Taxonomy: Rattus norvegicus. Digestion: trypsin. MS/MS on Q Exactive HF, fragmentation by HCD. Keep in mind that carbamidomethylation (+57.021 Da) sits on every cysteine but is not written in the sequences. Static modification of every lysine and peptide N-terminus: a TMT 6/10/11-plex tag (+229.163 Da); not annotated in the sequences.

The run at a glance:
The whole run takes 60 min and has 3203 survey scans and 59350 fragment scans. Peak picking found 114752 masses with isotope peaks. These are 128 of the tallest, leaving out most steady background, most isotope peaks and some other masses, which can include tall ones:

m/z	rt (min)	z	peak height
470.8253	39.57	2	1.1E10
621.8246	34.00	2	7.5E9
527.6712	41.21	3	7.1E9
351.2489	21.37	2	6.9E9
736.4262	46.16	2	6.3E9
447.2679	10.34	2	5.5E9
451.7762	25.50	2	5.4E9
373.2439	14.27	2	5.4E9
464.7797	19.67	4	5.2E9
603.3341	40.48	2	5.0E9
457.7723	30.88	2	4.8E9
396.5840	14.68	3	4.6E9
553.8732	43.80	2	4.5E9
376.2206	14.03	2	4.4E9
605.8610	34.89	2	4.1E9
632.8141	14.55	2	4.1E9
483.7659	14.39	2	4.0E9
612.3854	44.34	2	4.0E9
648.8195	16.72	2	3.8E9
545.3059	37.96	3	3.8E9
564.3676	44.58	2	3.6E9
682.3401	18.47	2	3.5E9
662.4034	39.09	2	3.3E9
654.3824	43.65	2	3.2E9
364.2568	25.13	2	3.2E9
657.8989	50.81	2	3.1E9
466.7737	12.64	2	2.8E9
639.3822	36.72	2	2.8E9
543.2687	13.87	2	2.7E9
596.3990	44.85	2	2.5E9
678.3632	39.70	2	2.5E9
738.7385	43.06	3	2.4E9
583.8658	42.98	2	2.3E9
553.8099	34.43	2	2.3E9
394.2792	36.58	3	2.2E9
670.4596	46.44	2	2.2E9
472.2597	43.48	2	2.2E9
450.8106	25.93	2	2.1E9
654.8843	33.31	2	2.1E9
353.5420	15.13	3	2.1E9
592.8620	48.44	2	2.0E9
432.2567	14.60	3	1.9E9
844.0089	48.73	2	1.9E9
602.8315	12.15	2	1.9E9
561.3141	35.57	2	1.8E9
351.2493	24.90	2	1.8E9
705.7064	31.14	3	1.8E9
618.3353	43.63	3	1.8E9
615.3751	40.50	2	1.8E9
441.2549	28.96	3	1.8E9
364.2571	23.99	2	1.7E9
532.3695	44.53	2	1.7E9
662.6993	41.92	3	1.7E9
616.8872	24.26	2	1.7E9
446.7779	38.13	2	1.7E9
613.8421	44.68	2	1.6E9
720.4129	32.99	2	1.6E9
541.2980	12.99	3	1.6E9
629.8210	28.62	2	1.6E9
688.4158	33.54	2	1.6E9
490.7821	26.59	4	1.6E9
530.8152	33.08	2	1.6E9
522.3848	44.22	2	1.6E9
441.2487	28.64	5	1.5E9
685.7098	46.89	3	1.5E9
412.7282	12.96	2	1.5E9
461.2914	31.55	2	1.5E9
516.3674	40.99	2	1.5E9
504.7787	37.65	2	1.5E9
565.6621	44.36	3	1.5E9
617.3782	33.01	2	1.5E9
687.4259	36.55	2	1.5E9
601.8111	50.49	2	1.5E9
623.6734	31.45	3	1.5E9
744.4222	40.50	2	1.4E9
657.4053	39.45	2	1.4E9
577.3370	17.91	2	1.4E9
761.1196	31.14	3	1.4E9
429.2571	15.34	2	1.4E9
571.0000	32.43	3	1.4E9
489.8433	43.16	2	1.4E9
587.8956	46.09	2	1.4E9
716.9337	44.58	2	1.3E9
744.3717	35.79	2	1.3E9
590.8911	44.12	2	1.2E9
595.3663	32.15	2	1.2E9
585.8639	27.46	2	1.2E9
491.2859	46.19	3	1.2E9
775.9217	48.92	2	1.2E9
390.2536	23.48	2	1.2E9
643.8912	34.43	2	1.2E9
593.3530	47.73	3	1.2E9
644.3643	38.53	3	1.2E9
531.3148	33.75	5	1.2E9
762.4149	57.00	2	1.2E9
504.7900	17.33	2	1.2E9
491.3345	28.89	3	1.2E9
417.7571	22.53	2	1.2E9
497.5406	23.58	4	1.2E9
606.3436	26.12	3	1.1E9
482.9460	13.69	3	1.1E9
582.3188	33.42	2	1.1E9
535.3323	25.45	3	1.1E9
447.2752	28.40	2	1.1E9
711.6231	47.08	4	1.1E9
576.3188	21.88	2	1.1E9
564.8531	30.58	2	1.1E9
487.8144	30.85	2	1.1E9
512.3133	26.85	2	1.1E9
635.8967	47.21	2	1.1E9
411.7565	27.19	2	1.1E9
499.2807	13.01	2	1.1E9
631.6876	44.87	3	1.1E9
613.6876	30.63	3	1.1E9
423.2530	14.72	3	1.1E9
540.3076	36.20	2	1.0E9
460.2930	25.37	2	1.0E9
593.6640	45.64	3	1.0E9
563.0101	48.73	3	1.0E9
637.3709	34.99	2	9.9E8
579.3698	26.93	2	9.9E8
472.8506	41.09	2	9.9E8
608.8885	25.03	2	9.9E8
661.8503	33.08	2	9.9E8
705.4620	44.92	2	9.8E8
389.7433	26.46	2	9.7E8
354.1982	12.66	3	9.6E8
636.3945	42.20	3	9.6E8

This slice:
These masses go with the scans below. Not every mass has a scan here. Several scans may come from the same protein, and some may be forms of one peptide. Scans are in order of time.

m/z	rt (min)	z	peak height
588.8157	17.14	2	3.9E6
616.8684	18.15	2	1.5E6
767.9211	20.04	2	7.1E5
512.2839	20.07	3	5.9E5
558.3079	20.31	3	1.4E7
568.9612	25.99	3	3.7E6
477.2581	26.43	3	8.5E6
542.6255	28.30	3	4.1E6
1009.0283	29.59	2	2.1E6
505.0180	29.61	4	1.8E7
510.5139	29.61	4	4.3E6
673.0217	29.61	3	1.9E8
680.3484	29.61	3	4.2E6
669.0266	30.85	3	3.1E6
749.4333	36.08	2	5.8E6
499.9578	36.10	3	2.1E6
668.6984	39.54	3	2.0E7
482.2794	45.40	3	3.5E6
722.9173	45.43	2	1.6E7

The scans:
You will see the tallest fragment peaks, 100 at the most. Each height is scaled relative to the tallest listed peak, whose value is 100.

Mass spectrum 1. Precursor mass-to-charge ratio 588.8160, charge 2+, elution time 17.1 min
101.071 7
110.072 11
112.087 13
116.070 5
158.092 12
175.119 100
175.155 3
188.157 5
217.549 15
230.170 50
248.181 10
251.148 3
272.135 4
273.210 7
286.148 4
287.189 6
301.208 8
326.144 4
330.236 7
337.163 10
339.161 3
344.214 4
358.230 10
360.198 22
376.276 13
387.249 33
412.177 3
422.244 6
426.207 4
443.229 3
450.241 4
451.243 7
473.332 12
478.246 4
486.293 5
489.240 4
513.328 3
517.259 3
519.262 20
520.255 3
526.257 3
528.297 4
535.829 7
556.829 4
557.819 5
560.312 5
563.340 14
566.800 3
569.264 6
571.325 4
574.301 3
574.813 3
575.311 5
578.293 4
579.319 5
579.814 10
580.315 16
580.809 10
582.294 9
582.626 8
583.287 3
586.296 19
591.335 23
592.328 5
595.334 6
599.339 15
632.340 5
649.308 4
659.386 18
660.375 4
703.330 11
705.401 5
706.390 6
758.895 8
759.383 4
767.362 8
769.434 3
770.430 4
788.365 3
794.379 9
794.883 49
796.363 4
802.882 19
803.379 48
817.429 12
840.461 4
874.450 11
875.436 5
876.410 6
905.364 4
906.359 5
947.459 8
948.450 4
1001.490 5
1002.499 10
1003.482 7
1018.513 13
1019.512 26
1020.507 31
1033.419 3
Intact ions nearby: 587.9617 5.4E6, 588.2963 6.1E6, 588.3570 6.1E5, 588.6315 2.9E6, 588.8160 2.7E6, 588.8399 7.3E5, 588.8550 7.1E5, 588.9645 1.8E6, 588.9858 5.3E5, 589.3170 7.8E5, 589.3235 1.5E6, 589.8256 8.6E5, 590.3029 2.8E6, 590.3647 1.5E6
Putative peptide: not identified

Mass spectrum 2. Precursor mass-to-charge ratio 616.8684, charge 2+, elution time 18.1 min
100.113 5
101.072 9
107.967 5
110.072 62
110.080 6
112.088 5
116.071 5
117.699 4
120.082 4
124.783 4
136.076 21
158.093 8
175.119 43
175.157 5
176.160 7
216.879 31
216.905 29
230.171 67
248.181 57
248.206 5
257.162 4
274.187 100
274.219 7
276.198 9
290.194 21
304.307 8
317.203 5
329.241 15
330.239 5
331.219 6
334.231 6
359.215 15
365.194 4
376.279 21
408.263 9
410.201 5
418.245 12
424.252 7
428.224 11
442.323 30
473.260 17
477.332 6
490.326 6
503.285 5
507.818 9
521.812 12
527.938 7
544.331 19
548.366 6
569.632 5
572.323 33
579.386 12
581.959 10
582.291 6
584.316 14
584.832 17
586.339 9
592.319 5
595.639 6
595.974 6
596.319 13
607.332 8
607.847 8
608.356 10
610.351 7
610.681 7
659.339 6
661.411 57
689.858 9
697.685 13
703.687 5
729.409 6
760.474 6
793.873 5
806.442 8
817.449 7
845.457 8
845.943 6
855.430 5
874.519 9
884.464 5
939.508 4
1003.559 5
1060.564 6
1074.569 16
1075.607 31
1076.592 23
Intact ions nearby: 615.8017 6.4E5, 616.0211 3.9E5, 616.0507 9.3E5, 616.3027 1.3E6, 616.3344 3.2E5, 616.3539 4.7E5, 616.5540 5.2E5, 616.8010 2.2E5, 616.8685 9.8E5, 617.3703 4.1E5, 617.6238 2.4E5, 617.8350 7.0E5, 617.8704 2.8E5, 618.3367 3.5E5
Putative peptide: ENVPSTK
Match probability: 0.95
Other candidates: none
Fragment ions: {"230.171": "cleaved tag", "331.219": "a1", "359.215": "b1", "376.279": "y1", "473.260": "b2", "477.332": "y2", "544.331": "a3", "572.323": "b3", "608.356": "prec-NH3++", "661.411": "y4", "760.474": "y5", "874.519": "y6"}

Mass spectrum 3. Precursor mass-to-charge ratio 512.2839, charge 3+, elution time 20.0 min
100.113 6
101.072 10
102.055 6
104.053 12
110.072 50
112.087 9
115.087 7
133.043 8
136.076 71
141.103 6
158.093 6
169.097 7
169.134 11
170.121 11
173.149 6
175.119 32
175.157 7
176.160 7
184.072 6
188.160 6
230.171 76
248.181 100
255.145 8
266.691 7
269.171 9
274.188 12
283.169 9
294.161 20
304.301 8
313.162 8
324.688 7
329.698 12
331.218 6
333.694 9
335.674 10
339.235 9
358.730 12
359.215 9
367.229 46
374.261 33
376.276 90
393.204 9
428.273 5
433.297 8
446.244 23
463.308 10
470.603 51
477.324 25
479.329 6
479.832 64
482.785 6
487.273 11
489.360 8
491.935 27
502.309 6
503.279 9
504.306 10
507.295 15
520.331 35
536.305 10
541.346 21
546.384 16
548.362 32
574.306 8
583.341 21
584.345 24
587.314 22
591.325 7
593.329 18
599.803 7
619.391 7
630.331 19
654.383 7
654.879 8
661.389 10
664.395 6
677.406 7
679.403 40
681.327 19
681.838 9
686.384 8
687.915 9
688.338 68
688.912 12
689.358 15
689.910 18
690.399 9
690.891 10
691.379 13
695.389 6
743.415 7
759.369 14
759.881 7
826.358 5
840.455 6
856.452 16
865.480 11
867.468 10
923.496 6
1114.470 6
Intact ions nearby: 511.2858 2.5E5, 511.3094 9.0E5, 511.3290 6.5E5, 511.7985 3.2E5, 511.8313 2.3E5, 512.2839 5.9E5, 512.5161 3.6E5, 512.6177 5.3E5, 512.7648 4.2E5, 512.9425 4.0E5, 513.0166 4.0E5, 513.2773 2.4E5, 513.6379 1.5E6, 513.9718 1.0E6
Putative peptide: EQSNPAMATK
Match probability: 0.99
Other candidates: none
Fragment ions: {"101.072": "Imm-Q", "102.055": "Imm-E", "104.053": "Imm-M", "230.171": "cleaved tag", "331.218": "a1", "359.215": "b1", "376.276": "y1", "477.324": "y2", "487.273": "b2", "548.362": "y3", "574.306": "b3", "661.389": "y4-H2O", "679.403": "y4"}

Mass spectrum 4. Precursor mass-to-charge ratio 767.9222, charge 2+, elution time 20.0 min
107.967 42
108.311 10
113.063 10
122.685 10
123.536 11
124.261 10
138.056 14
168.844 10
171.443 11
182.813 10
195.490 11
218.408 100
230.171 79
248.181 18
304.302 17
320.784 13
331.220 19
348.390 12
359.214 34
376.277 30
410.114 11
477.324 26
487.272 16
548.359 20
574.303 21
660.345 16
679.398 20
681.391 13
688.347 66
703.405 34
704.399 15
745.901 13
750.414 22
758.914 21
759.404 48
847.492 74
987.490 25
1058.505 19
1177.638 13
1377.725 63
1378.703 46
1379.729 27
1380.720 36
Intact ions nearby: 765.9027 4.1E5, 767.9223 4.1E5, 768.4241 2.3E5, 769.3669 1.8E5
The same neutral mass as scan 3, at another charge and at about the same time. Recurring here: scan 3's b1, b2, b3, y1, y2, y3 and y4.
Putative peptide: EQSNPAMATK
Match probability: 0.99
Other candidates: none
Fragment ions: {"230.171": "cleaved tag", "331.220": "a1", "359.214": "b1", "376.277": "y1", "477.324": "y2", "487.272": "b2", "548.359": "y3", "574.303": "b3", "679.398": "y4", "688.347": "b4", "758.914": "prec-H2O++", "759.404": "prec-NH3++", "847.492": "y6", "1058.505": "b8"}

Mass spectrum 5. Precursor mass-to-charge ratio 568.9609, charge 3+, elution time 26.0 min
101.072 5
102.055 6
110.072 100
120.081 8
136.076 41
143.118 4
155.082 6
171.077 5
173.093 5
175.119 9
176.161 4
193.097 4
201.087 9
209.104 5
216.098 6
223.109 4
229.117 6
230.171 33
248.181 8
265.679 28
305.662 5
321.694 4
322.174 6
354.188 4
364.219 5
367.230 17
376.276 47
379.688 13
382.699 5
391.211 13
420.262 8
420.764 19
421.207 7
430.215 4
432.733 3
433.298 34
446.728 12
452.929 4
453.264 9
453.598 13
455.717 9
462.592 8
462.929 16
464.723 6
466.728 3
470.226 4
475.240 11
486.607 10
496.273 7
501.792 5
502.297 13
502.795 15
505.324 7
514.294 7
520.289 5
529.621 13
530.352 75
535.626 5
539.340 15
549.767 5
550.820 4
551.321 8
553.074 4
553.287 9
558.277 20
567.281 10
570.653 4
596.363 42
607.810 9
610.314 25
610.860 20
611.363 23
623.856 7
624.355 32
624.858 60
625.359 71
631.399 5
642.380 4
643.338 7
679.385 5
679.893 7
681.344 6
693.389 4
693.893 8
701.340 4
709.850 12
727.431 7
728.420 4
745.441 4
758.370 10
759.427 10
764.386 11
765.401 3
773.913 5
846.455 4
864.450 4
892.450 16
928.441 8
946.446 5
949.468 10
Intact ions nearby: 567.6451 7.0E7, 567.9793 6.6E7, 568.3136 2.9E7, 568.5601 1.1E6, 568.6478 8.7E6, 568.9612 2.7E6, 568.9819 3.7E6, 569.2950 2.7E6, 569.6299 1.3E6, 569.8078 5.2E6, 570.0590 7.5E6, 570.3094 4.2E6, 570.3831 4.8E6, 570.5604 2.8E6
Putative peptide: HFEDTSYGYK
Match probability: 0.99
Other candidates: none
Fragment ions: {"102.055": "Imm-E", "110.072": "Imm-H", "120.081": "Imm-F", "136.076": "Imm-Y", "230.171": "cleaved tag", "322.174": "b3++", "367.230": "b1", "376.276": "y1", "379.688": "b4++", "421.207": "b5-H2O++", "430.215": "b5++", "464.723": "b6-H2O++", "514.294": "b2", "539.340": "y2", "596.363": "y3", "643.338": "b3", "758.370": "b4", "759.427": "y4", "846.455": "y5", "928.441": "b6-H2O", "946.446": "b6"}
Probable second peptide in the scan: HEGGPGQGPSVEGLNTPGK/4 at m/z 569.81, with y2 433.298, b2 496.273, y3 530.352, b4 610.314, y4 631.399, y5 745.441, b6 764.386, b7 892.450, b8 949.468

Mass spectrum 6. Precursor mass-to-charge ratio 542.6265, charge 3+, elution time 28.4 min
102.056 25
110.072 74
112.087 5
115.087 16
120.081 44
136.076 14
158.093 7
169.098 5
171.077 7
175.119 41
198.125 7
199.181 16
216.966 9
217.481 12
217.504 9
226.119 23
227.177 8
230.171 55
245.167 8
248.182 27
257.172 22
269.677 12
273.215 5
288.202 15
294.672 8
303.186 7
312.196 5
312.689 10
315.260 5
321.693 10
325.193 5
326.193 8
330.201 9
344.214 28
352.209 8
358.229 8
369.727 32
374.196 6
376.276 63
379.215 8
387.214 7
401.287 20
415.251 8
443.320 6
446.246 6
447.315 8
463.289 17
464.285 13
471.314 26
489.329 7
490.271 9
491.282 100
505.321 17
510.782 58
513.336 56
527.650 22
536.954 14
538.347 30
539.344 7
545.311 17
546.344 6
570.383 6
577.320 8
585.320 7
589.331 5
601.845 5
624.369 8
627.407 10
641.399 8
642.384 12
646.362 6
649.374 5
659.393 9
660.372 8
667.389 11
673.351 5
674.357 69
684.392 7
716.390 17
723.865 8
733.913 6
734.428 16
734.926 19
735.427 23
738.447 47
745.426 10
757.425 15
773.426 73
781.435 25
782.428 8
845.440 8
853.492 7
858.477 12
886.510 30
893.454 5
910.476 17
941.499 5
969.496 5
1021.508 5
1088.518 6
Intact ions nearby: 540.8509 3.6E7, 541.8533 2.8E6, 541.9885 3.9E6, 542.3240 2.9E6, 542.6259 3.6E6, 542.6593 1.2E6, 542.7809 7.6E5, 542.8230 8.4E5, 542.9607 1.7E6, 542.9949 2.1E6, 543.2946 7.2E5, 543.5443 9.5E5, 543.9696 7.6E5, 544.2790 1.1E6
Putative peptide: NFPQENEHLLR
Match probability: 0.99
Other candidates: none
Fragment ions: {"102.056": "Imm-E", "110.072": "Imm-H", "112.087": "Imm-R-NH3", "120.081": "Imm-F", "158.093": "y1-NH3", "175.119": "y1", "230.171": "cleaved tag", "269.677": "y4++", "288.202": "y2", "325.193": "y5-H2O++", "344.214": "b1", "401.287": "y3", "463.289": "a2", "491.282": "b2", "536.954": "prec-NH3+++", "538.347": "y4", "649.374": "y5-H2O", "667.389": "y5", "716.390": "b4", "781.435": "y6", "845.440": "b5", "893.454": "y7-NH3", "910.476": "y7", "1021.508": "y8-NH3", "1088.518": "b7"}
Probable second peptide in the scan: DTVEVLPQHK/3 at m/z 541.99, with y1 376.276, b2 446.246, y2 513.336, b3 545.311, b4 674.357, y4 738.447, b5 773.426, b6 886.510

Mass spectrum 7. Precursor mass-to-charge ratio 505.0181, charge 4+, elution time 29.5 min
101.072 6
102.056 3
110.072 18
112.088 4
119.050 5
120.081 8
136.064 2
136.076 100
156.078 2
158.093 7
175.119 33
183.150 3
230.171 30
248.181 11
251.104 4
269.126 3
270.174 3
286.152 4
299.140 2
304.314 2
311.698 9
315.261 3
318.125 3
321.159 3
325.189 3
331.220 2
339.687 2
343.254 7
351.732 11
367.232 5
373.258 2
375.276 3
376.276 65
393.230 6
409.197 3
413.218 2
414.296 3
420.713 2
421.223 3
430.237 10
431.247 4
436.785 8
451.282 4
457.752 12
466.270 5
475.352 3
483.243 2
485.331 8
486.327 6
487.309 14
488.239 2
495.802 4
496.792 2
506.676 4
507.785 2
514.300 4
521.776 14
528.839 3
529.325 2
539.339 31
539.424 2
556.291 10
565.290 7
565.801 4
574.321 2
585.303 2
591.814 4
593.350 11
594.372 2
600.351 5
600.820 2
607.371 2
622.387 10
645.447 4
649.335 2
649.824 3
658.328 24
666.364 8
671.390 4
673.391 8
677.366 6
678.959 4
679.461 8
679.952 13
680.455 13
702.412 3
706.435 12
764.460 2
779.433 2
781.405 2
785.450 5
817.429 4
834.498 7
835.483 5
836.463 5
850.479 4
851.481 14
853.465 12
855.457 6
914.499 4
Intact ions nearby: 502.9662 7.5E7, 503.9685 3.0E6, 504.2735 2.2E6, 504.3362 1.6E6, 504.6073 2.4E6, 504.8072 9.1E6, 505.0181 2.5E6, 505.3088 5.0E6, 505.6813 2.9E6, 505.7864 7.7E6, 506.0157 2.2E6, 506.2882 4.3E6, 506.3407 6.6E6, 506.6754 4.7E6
Putative peptide: AIAHYEQSADYYK
Match probability: 0.98
Other candidates: none
Fragment ions: {"101.072": "Imm-Q", "102.056": "Imm-E", "110.072": "Imm-H", "136.076": "Imm-Y", "230.171": "cleaved tag", "270.174": "y2++", "311.698": "b4++", "376.276": "y1", "393.230": "b5++", "414.296": "b2", "457.752": "b6++", "485.331": "b3", "521.776": "b7++", "539.339": "y2", "556.291": "b8-H2O++", "565.290": "b8++", "591.814": "b9-H2O++", "600.820": "b9++", "622.387": "b4", "649.335": "b10-H2O++", "649.824": "b10-NH3++", "658.328": "b10++", "702.412": "y3", "785.450": "b5", "817.429": "y4", "914.499": "b6"}

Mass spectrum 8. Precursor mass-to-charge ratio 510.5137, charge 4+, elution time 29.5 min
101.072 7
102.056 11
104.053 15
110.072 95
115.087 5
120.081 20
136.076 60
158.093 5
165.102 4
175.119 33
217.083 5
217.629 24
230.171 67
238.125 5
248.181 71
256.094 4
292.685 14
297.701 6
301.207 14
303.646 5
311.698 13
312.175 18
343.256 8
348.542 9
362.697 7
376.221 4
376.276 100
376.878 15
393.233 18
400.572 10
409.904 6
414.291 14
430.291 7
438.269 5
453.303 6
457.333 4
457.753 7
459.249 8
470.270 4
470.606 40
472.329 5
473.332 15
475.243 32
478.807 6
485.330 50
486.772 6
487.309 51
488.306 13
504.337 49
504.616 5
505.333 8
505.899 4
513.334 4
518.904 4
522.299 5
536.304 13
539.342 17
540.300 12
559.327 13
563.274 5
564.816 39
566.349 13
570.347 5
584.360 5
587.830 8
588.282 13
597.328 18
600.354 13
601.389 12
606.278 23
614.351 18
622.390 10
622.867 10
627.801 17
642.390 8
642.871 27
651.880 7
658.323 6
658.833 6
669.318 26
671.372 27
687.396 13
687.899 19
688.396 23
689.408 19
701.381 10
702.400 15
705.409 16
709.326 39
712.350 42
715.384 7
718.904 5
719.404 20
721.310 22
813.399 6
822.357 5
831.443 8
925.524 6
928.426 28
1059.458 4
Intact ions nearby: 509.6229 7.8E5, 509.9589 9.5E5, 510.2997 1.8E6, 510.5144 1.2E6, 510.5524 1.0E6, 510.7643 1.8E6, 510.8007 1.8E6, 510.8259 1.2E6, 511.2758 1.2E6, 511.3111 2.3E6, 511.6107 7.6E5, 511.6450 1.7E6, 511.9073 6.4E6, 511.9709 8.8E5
Relative to scan 7, the neutral mass is about 21.98 Da heavier. Recurring here: that scan's b3, b4, b4++, b5++, b6++, y1, y2 and y3. Shifted by that mass, divided by the ion's charge: scan 7's b10++ to 669.318.
Putative peptide: AIAHYEQSADYYK with a sodium ion in place of a proton (+21.982 Da); the site is not settled
Match probability: 0.90
Other candidates: none
Fragment ions: {"101.072": "Imm-Q", "102.056": "Imm-E", "110.072": "Imm-H", "136.076": "Imm-Y", "230.171": "cleaved tag", "301.207": "b1", "311.698": "b4++", "376.276": "y1", "393.233": "b5++", "414.291": "b2", "457.333": "a3", "457.753": "b6++", "485.330": "b3", "518.904": "y10+++", "539.342": "y2", "563.274": "y7++", "622.390": "b4", "627.801": "y8++", "669.318": "b10++", "702.400": "y3", "709.326": "y9++"}

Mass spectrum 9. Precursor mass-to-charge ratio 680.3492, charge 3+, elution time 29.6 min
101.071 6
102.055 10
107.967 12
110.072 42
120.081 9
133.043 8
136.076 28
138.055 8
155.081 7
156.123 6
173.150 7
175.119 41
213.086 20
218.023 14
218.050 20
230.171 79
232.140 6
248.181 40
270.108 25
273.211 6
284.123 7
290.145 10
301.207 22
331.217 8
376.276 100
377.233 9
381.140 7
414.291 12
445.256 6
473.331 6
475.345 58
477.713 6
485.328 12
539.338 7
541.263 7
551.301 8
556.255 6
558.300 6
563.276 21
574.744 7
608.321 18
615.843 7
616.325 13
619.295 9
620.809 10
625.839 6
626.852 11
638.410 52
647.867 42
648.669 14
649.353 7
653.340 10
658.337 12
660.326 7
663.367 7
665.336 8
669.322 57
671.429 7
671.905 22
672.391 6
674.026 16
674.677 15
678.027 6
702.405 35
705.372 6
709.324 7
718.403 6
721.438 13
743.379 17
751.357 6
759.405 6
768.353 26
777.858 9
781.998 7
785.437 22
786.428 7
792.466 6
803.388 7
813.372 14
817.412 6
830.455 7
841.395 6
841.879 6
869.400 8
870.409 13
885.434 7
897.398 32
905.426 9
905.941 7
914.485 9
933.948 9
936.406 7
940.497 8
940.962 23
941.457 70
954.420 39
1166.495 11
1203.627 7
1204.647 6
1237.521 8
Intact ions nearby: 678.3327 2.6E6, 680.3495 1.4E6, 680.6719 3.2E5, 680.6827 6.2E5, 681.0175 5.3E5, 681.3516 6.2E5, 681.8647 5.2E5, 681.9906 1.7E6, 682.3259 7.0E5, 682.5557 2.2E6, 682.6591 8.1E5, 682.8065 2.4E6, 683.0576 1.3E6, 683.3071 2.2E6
The same neutral mass as scan 8, at another charge and at about the same time. Recurring here: scan 8's b2, b3, b10++, y1, y2, y3, y7++ and y9++.
Putative peptide: AIAHYEQSADYYK and a sodium ion in place of a proton (+21.982 Da), position not fixed by the fragments
Match probability: 0.90
Other candidates: none
Fragment ions: {"101.071": "Imm-Q", "102.055": "Imm-E", "110.072": "Imm-H", "136.076": "Imm-Y", "230.171": "cleaved tag", "273.211": "a1", "301.207": "b1", "376.276": "y1", "414.291": "b2", "485.328": "b3", "539.338": "y2", "563.276": "y7++", "669.322": "b10++", "674.677": "prec-NH3+++", "702.405": "y3", "709.324": "y9++", "777.858": "y10++", "785.437": "b5", "813.372": "y11++", "914.485": "b6"}

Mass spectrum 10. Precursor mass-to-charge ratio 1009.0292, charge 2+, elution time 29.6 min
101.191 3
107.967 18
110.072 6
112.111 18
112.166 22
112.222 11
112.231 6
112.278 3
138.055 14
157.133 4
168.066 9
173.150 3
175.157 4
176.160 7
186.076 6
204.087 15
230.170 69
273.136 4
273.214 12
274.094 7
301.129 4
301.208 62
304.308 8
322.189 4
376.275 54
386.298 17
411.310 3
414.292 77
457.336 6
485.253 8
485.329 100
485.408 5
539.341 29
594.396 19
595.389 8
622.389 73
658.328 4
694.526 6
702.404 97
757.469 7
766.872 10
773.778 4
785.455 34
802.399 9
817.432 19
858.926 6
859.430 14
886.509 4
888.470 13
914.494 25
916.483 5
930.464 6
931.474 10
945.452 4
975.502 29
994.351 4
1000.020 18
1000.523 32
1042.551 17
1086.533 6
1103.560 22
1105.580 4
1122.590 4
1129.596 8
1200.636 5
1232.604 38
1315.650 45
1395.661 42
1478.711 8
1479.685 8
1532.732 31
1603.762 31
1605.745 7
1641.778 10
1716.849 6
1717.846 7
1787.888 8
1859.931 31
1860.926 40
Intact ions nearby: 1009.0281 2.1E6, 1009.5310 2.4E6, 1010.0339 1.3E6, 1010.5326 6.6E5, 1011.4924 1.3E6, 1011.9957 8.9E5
Same neutral mass as scan 7, in a different charge state and at about the same time. Recurring here: that scan's b4, b5, b6, b10++, y1, y2, y3 and y4.
Putative peptide: AIAHYEQSADYYK
Match probability: 0.99
Other candidates: none
Fragment ions: {"110.072": "Imm-H", "230.170": "cleaved tag", "273.136": "int. HY-CO", "273.214": "a1", "301.129": "int. HY", "301.208": "b1", "322.189": "int. IAH", "376.275": "y1", "386.298": "a2", "414.292": "b2", "457.336": "a3", "485.253": "int. IAHY", "485.329": "b3", "539.341": "y2", "594.396": "a4", "622.389": "b4", "658.328": "b10++", "702.404": "y3", "766.872": "y10++", "785.455": "b5", "817.432": "y4", "858.926": "y12++", "888.470": "y5", "914.494": "b6", "975.502": "y6", "1000.020": "prec-H2O++", "1000.523": "prec-NH3++", "1042.551": "b7", "1086.533": "y7-NH3", "1103.560": "y7", "1129.596": "b8", "1232.604": "y8", "1315.650": "b10", "1395.661": "y9", "1478.711": "b11", "1532.732": "y10", "1603.762": "y11", "1641.778": "b12", "1716.849": "y12", "1717.846": "y12 13C"}

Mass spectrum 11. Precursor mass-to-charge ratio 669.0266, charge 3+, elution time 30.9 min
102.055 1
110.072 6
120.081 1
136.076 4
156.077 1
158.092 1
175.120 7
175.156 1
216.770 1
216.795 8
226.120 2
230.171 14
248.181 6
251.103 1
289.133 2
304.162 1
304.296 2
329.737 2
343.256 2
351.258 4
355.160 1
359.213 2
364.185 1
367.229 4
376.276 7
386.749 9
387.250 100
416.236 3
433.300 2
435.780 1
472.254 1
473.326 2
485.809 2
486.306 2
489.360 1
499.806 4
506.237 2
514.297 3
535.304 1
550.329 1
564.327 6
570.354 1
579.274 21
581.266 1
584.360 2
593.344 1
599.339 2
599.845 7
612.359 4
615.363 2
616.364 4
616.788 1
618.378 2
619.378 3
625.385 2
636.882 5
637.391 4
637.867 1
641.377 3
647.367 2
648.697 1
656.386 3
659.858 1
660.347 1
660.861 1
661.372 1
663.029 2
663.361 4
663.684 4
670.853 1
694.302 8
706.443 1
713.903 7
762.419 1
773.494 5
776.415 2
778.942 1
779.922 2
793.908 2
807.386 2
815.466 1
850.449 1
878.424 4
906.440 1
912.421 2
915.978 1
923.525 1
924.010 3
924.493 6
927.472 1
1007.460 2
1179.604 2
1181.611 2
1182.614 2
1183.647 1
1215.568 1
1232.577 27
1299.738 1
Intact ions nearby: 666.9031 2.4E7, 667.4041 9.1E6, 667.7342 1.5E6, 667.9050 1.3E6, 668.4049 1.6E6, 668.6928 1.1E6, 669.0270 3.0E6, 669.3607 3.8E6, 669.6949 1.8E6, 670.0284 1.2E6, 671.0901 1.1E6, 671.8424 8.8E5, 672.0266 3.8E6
Putative peptide: KADPQEAIN(+0.98)CLMR
Match probability: 0.99
Other candidates: none
Fragment ions: {"102.055": "Imm-E", "158.092": "y1-NH3", "175.120": "y1", "226.120": "int. PQ", "230.171": "cleaved tag", "289.133": "y2-NH3", "329.737": "b2++", "355.160": "int. PQE", "387.250": "b3++", "435.780": "b4++", "499.806": "b5++", "564.327": "b6++", "579.274": "y4", "599.845": "b7++", "616.788": "y10++", "656.386": "b8++", "663.029": "prec-H2O+++", "663.361": "prec-H2O+++ 13C", "694.302": "y5", "713.903": "b9++", "773.494": "b3", "793.908": "b10++", "807.386": "y6", "850.449": "b11++", "878.424": "y7", "915.978": "b12++", "1007.460": "y8", "1232.577": "y10"}

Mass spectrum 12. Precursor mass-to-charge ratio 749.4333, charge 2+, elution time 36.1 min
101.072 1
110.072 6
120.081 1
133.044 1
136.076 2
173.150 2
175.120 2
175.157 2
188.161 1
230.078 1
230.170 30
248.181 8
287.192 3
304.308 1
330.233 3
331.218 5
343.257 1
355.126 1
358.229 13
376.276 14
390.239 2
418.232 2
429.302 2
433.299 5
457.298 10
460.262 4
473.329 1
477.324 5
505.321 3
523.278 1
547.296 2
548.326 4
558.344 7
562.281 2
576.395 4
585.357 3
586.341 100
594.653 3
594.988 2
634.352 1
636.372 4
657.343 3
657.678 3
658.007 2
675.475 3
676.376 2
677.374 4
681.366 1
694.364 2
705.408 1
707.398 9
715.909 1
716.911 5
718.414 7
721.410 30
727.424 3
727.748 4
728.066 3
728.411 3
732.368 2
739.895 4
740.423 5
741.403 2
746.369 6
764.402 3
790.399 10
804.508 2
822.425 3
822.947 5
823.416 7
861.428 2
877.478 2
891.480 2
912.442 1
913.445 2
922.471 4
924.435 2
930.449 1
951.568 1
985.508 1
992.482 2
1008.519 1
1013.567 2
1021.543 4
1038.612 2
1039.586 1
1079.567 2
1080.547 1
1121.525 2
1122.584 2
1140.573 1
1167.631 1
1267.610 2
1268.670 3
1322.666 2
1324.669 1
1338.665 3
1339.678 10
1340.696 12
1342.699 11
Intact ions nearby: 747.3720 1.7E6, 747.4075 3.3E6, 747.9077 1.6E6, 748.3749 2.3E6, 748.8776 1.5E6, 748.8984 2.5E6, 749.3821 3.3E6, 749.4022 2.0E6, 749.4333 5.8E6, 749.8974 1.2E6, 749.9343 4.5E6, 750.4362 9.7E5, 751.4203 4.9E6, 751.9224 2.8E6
Putative peptide: TESFEVVTK
Match probability: 0.90
Other candidates: none
Fragment ions: {"120.081": "Imm-F", "230.170": "cleaved tag", "331.218": "b1", "376.276": "y1", "460.262": "b2", "477.324": "y2", "547.296": "b3", "576.395": "y3", "694.364": "b4", "740.423": "prec-H2O++", "804.508": "y5", "823.416": "b5", "922.471": "b6", "951.568": "y6", "1021.543": "b7", "1038.612": "y7", "1122.584": "b8", "1167.631": "y8"}
Probable second peptide in the scan: GMGSLDAMEK/2 at m/z 748.90, with b2 418.232, y2 505.321, y4 707.398, b6 790.399, y5 822.425, b8 992.482, y8 1079.567, b9 1121.525

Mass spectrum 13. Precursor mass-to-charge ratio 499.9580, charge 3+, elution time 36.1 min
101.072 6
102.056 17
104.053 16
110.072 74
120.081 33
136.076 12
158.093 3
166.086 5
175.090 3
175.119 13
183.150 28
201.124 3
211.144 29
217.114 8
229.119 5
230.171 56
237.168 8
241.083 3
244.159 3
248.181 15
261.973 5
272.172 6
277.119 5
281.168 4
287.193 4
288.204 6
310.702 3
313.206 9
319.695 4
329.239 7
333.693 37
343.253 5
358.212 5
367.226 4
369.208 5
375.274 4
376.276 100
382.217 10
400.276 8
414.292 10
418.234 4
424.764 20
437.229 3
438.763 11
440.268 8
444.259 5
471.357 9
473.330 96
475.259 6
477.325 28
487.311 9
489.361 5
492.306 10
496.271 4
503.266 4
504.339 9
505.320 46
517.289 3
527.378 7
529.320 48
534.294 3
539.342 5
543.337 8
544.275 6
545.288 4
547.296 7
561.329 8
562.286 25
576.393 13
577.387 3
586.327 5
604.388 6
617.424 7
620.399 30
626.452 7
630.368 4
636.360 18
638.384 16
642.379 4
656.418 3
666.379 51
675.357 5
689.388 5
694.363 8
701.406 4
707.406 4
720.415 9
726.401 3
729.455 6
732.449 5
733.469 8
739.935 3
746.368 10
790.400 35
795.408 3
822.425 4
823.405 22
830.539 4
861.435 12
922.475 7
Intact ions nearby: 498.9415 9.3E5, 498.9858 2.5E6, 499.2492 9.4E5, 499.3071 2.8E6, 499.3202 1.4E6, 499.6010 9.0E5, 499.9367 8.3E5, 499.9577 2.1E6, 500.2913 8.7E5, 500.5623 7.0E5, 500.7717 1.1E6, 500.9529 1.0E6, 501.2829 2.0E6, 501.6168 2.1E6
The same neutral mass as scan 12, at another charge and at about the same time. The peaks in common include that scan's b3, b4, b5, b6, y1, y2 and y3.
Putative peptide: TESFEVVTK
Match probability: 0.98
Other candidates: none
Fragment ions: {"102.056": "Imm-E", "120.081": "Imm-F", "230.171": "cleaved tag", "376.276": "y1", "477.325": "y2", "547.296": "b3", "576.393": "y3", "694.363": "b4", "795.408": "a5", "823.405": "b5", "922.475": "b6"}
Probable second peptide in the scan: GMGSLDAMEK/3 at m/z 499.60, with b2 418.234, b3 475.259, y2 505.320, b4 562.286, y3 636.360, b6 790.400, y5 822.425, b7 861.435

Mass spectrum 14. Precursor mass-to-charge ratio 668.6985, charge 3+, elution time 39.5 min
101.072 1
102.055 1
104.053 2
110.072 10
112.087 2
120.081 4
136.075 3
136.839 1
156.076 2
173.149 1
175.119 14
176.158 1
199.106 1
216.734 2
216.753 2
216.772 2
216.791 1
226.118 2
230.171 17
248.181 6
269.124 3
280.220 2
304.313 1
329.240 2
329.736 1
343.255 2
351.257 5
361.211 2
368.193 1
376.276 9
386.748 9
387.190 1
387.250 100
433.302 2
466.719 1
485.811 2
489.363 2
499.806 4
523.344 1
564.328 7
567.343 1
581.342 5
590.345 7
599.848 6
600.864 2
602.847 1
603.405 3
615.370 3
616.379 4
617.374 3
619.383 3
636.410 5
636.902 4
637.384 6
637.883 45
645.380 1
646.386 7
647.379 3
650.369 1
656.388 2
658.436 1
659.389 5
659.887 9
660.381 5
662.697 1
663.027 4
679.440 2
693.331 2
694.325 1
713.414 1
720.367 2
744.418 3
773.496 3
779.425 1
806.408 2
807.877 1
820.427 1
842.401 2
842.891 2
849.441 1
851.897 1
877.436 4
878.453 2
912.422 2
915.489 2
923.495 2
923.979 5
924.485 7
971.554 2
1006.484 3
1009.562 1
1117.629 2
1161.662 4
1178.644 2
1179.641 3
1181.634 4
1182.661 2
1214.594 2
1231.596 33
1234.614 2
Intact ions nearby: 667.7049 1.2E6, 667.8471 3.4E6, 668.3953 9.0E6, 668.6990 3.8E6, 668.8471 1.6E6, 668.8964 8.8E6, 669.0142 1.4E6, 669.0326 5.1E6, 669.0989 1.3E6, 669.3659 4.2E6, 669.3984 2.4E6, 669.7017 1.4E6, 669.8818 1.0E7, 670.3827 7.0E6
Against scan 11, this peptide measures about 0.98 Da lighter. The peaks in common include scan 11's b2++, b3, b3++, b5++, b6++, b7++, b8++ and y1. Shifted by that mass, divided by the ion's charge: scan 11's b9++ to 713.414, b12++ to 915.489, y6 to 806.408, y7 to 877.436, y8 to 1006.484.
Putative peptide: KADPQEAINCLMR
Match probability: 0.99
Other candidates: none
Fragment ions: {"101.072": "Imm-Q", "102.055": "Imm-E", "104.053": "Imm-M", "112.087": "Imm-R-NH3", "175.119": "y1", "226.118": "int. PQ", "230.171": "cleaved tag", "329.736": "b2++", "387.250": "b3++", "499.806": "b5++", "564.328": "b6++", "599.848": "b7++", "647.379": "b8-H2O++", "656.388": "b8++", "662.697": "prec-H2O+++", "663.027": "prec-NH3+++", "713.414": "b9++", "773.496": "b3", "806.408": "y6", "877.436": "y7", "915.489": "b12++", "1006.484": "y8", "1231.596": "y10"}

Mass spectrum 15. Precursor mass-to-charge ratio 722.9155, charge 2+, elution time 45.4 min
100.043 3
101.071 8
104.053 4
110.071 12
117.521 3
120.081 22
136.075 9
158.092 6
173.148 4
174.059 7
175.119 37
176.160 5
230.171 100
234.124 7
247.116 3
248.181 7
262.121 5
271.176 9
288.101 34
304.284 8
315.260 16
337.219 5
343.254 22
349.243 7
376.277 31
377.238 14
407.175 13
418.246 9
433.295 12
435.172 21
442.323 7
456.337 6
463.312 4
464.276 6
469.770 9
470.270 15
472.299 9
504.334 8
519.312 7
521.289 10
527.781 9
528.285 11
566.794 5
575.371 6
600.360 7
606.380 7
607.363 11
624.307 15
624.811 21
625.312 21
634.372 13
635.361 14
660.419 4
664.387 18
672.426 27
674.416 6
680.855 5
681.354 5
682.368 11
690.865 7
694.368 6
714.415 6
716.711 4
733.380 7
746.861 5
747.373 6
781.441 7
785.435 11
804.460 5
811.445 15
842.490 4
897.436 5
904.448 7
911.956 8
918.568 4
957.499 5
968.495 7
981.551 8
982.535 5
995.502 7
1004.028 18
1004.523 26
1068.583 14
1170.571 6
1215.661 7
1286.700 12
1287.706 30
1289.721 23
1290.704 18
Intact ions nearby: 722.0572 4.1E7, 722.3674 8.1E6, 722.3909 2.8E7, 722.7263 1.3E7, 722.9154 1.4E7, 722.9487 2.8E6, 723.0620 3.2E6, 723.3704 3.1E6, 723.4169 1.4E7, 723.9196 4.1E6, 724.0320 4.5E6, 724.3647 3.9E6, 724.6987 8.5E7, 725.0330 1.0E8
Putative peptide: FSGLFGGSSK
Match probability: 0.99
Other candidates: none
Fragment ions: {"120.081": "Imm-F", "230.171": "cleaved tag", "349.243": "a1", "376.277": "y1", "377.238": "b1", "463.312": "y2", "464.276": "b2", "521.289": "b3", "606.380": "a4", "607.363": "y4", "634.372": "b4", "664.387": "y5", "781.441": "b5", "811.445": "y6", "981.551": "y8", "982.535": "b8", "1068.583": "y9"}

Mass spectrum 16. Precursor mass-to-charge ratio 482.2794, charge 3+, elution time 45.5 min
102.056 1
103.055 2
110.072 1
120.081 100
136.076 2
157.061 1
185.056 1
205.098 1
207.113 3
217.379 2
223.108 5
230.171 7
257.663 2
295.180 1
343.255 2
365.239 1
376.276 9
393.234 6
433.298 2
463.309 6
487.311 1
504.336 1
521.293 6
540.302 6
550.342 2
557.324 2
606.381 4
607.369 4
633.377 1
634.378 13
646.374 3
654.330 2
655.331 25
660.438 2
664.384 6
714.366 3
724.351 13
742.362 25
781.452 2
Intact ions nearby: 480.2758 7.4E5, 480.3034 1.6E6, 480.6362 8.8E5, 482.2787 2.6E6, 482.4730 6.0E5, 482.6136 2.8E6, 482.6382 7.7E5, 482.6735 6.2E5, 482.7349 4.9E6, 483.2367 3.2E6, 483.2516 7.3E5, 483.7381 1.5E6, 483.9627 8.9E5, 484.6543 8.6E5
The same neutral mass as scan 15, in a different charge state and at about the same time. Recurring here: scan 15's b3, b4, b5, y1, y2, y4 and y5.
Putative peptide: FSGLFGGSSK
Match probability: 0.99
Other candidates: none
Fragment ions: {"120.081": "Imm-F", "205.098": "int. FG", "230.171": "cleaved tag", "295.180": "y4-H2O++", "376.276": "y1", "463.309": "y2", "521.293": "b3", "550.342": "y3", "606.381": "a4", "607.369": "y4", "634.378": "b4", "646.374": "y5-H2O", "664.384": "y5", "781.452": "b5"}

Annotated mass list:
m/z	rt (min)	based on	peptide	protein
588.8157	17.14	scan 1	not assigned	-
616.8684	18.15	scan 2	ENVPSTK	Tgfbr3
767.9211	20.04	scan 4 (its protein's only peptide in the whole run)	EQSNPAMATK	Cdk7 (rests on one peptide)
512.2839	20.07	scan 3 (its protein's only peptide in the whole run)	EQSNPAMATK	Cdk7 (rests on one peptide)
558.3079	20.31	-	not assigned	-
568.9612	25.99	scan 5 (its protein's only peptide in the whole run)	HFEDTSYGYK	Sesn1 (rests on one peptide)
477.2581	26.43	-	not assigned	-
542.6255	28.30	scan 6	NFPQENEHLLR	Tgfbr3
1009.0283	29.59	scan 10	AIAHYEQSADYYK	Napa (or a close relative)
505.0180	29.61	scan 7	AIAHYEQSADYYK	Napa (or a close relative)
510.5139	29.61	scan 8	AIAHYEQSADYYK with a sodium ion in place of a proton (+21.982 Da); the site is not settled	Napa (or a close relative)
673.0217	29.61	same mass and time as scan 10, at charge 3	AIAHYEQSADYYK	Napa (or a close relative)
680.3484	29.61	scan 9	AIAHYEQSADYYK, carrying a sodium ion in place of a proton (+21.982 Da) at an undetermined site	Napa (or a close relative)
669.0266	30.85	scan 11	KADPQEAIN(+0.98)CLMR	Napa
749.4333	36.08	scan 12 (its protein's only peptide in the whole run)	TESFEVVTK	Cldnd1 (rests on one peptide)
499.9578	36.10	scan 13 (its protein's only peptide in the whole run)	TESFEVVTK	Cldnd1 (rests on one peptide)
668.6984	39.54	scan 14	KADPQEAINCLMR	Napa
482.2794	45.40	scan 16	FSGLFGGSSK	Napa
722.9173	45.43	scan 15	FSGLFGGSSK	Napa

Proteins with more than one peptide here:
- Scans 2 and 6: 2 peptides of Transforming growth factor beta receptor type 3 (Tgfbr3, P26342). These scans cover residues 155-165 and 762-768 of its 853 residues.
- Scans 7, 8, 9, 10, 11, 14, 15 and 16: 3 peptides of Alpha-soluble NSF attachment protein (Napa, P54921). These scans cover residues 28-37, 94-106 and 141-153 of its 295 residues. 1 of the peptides could also come from a close relative.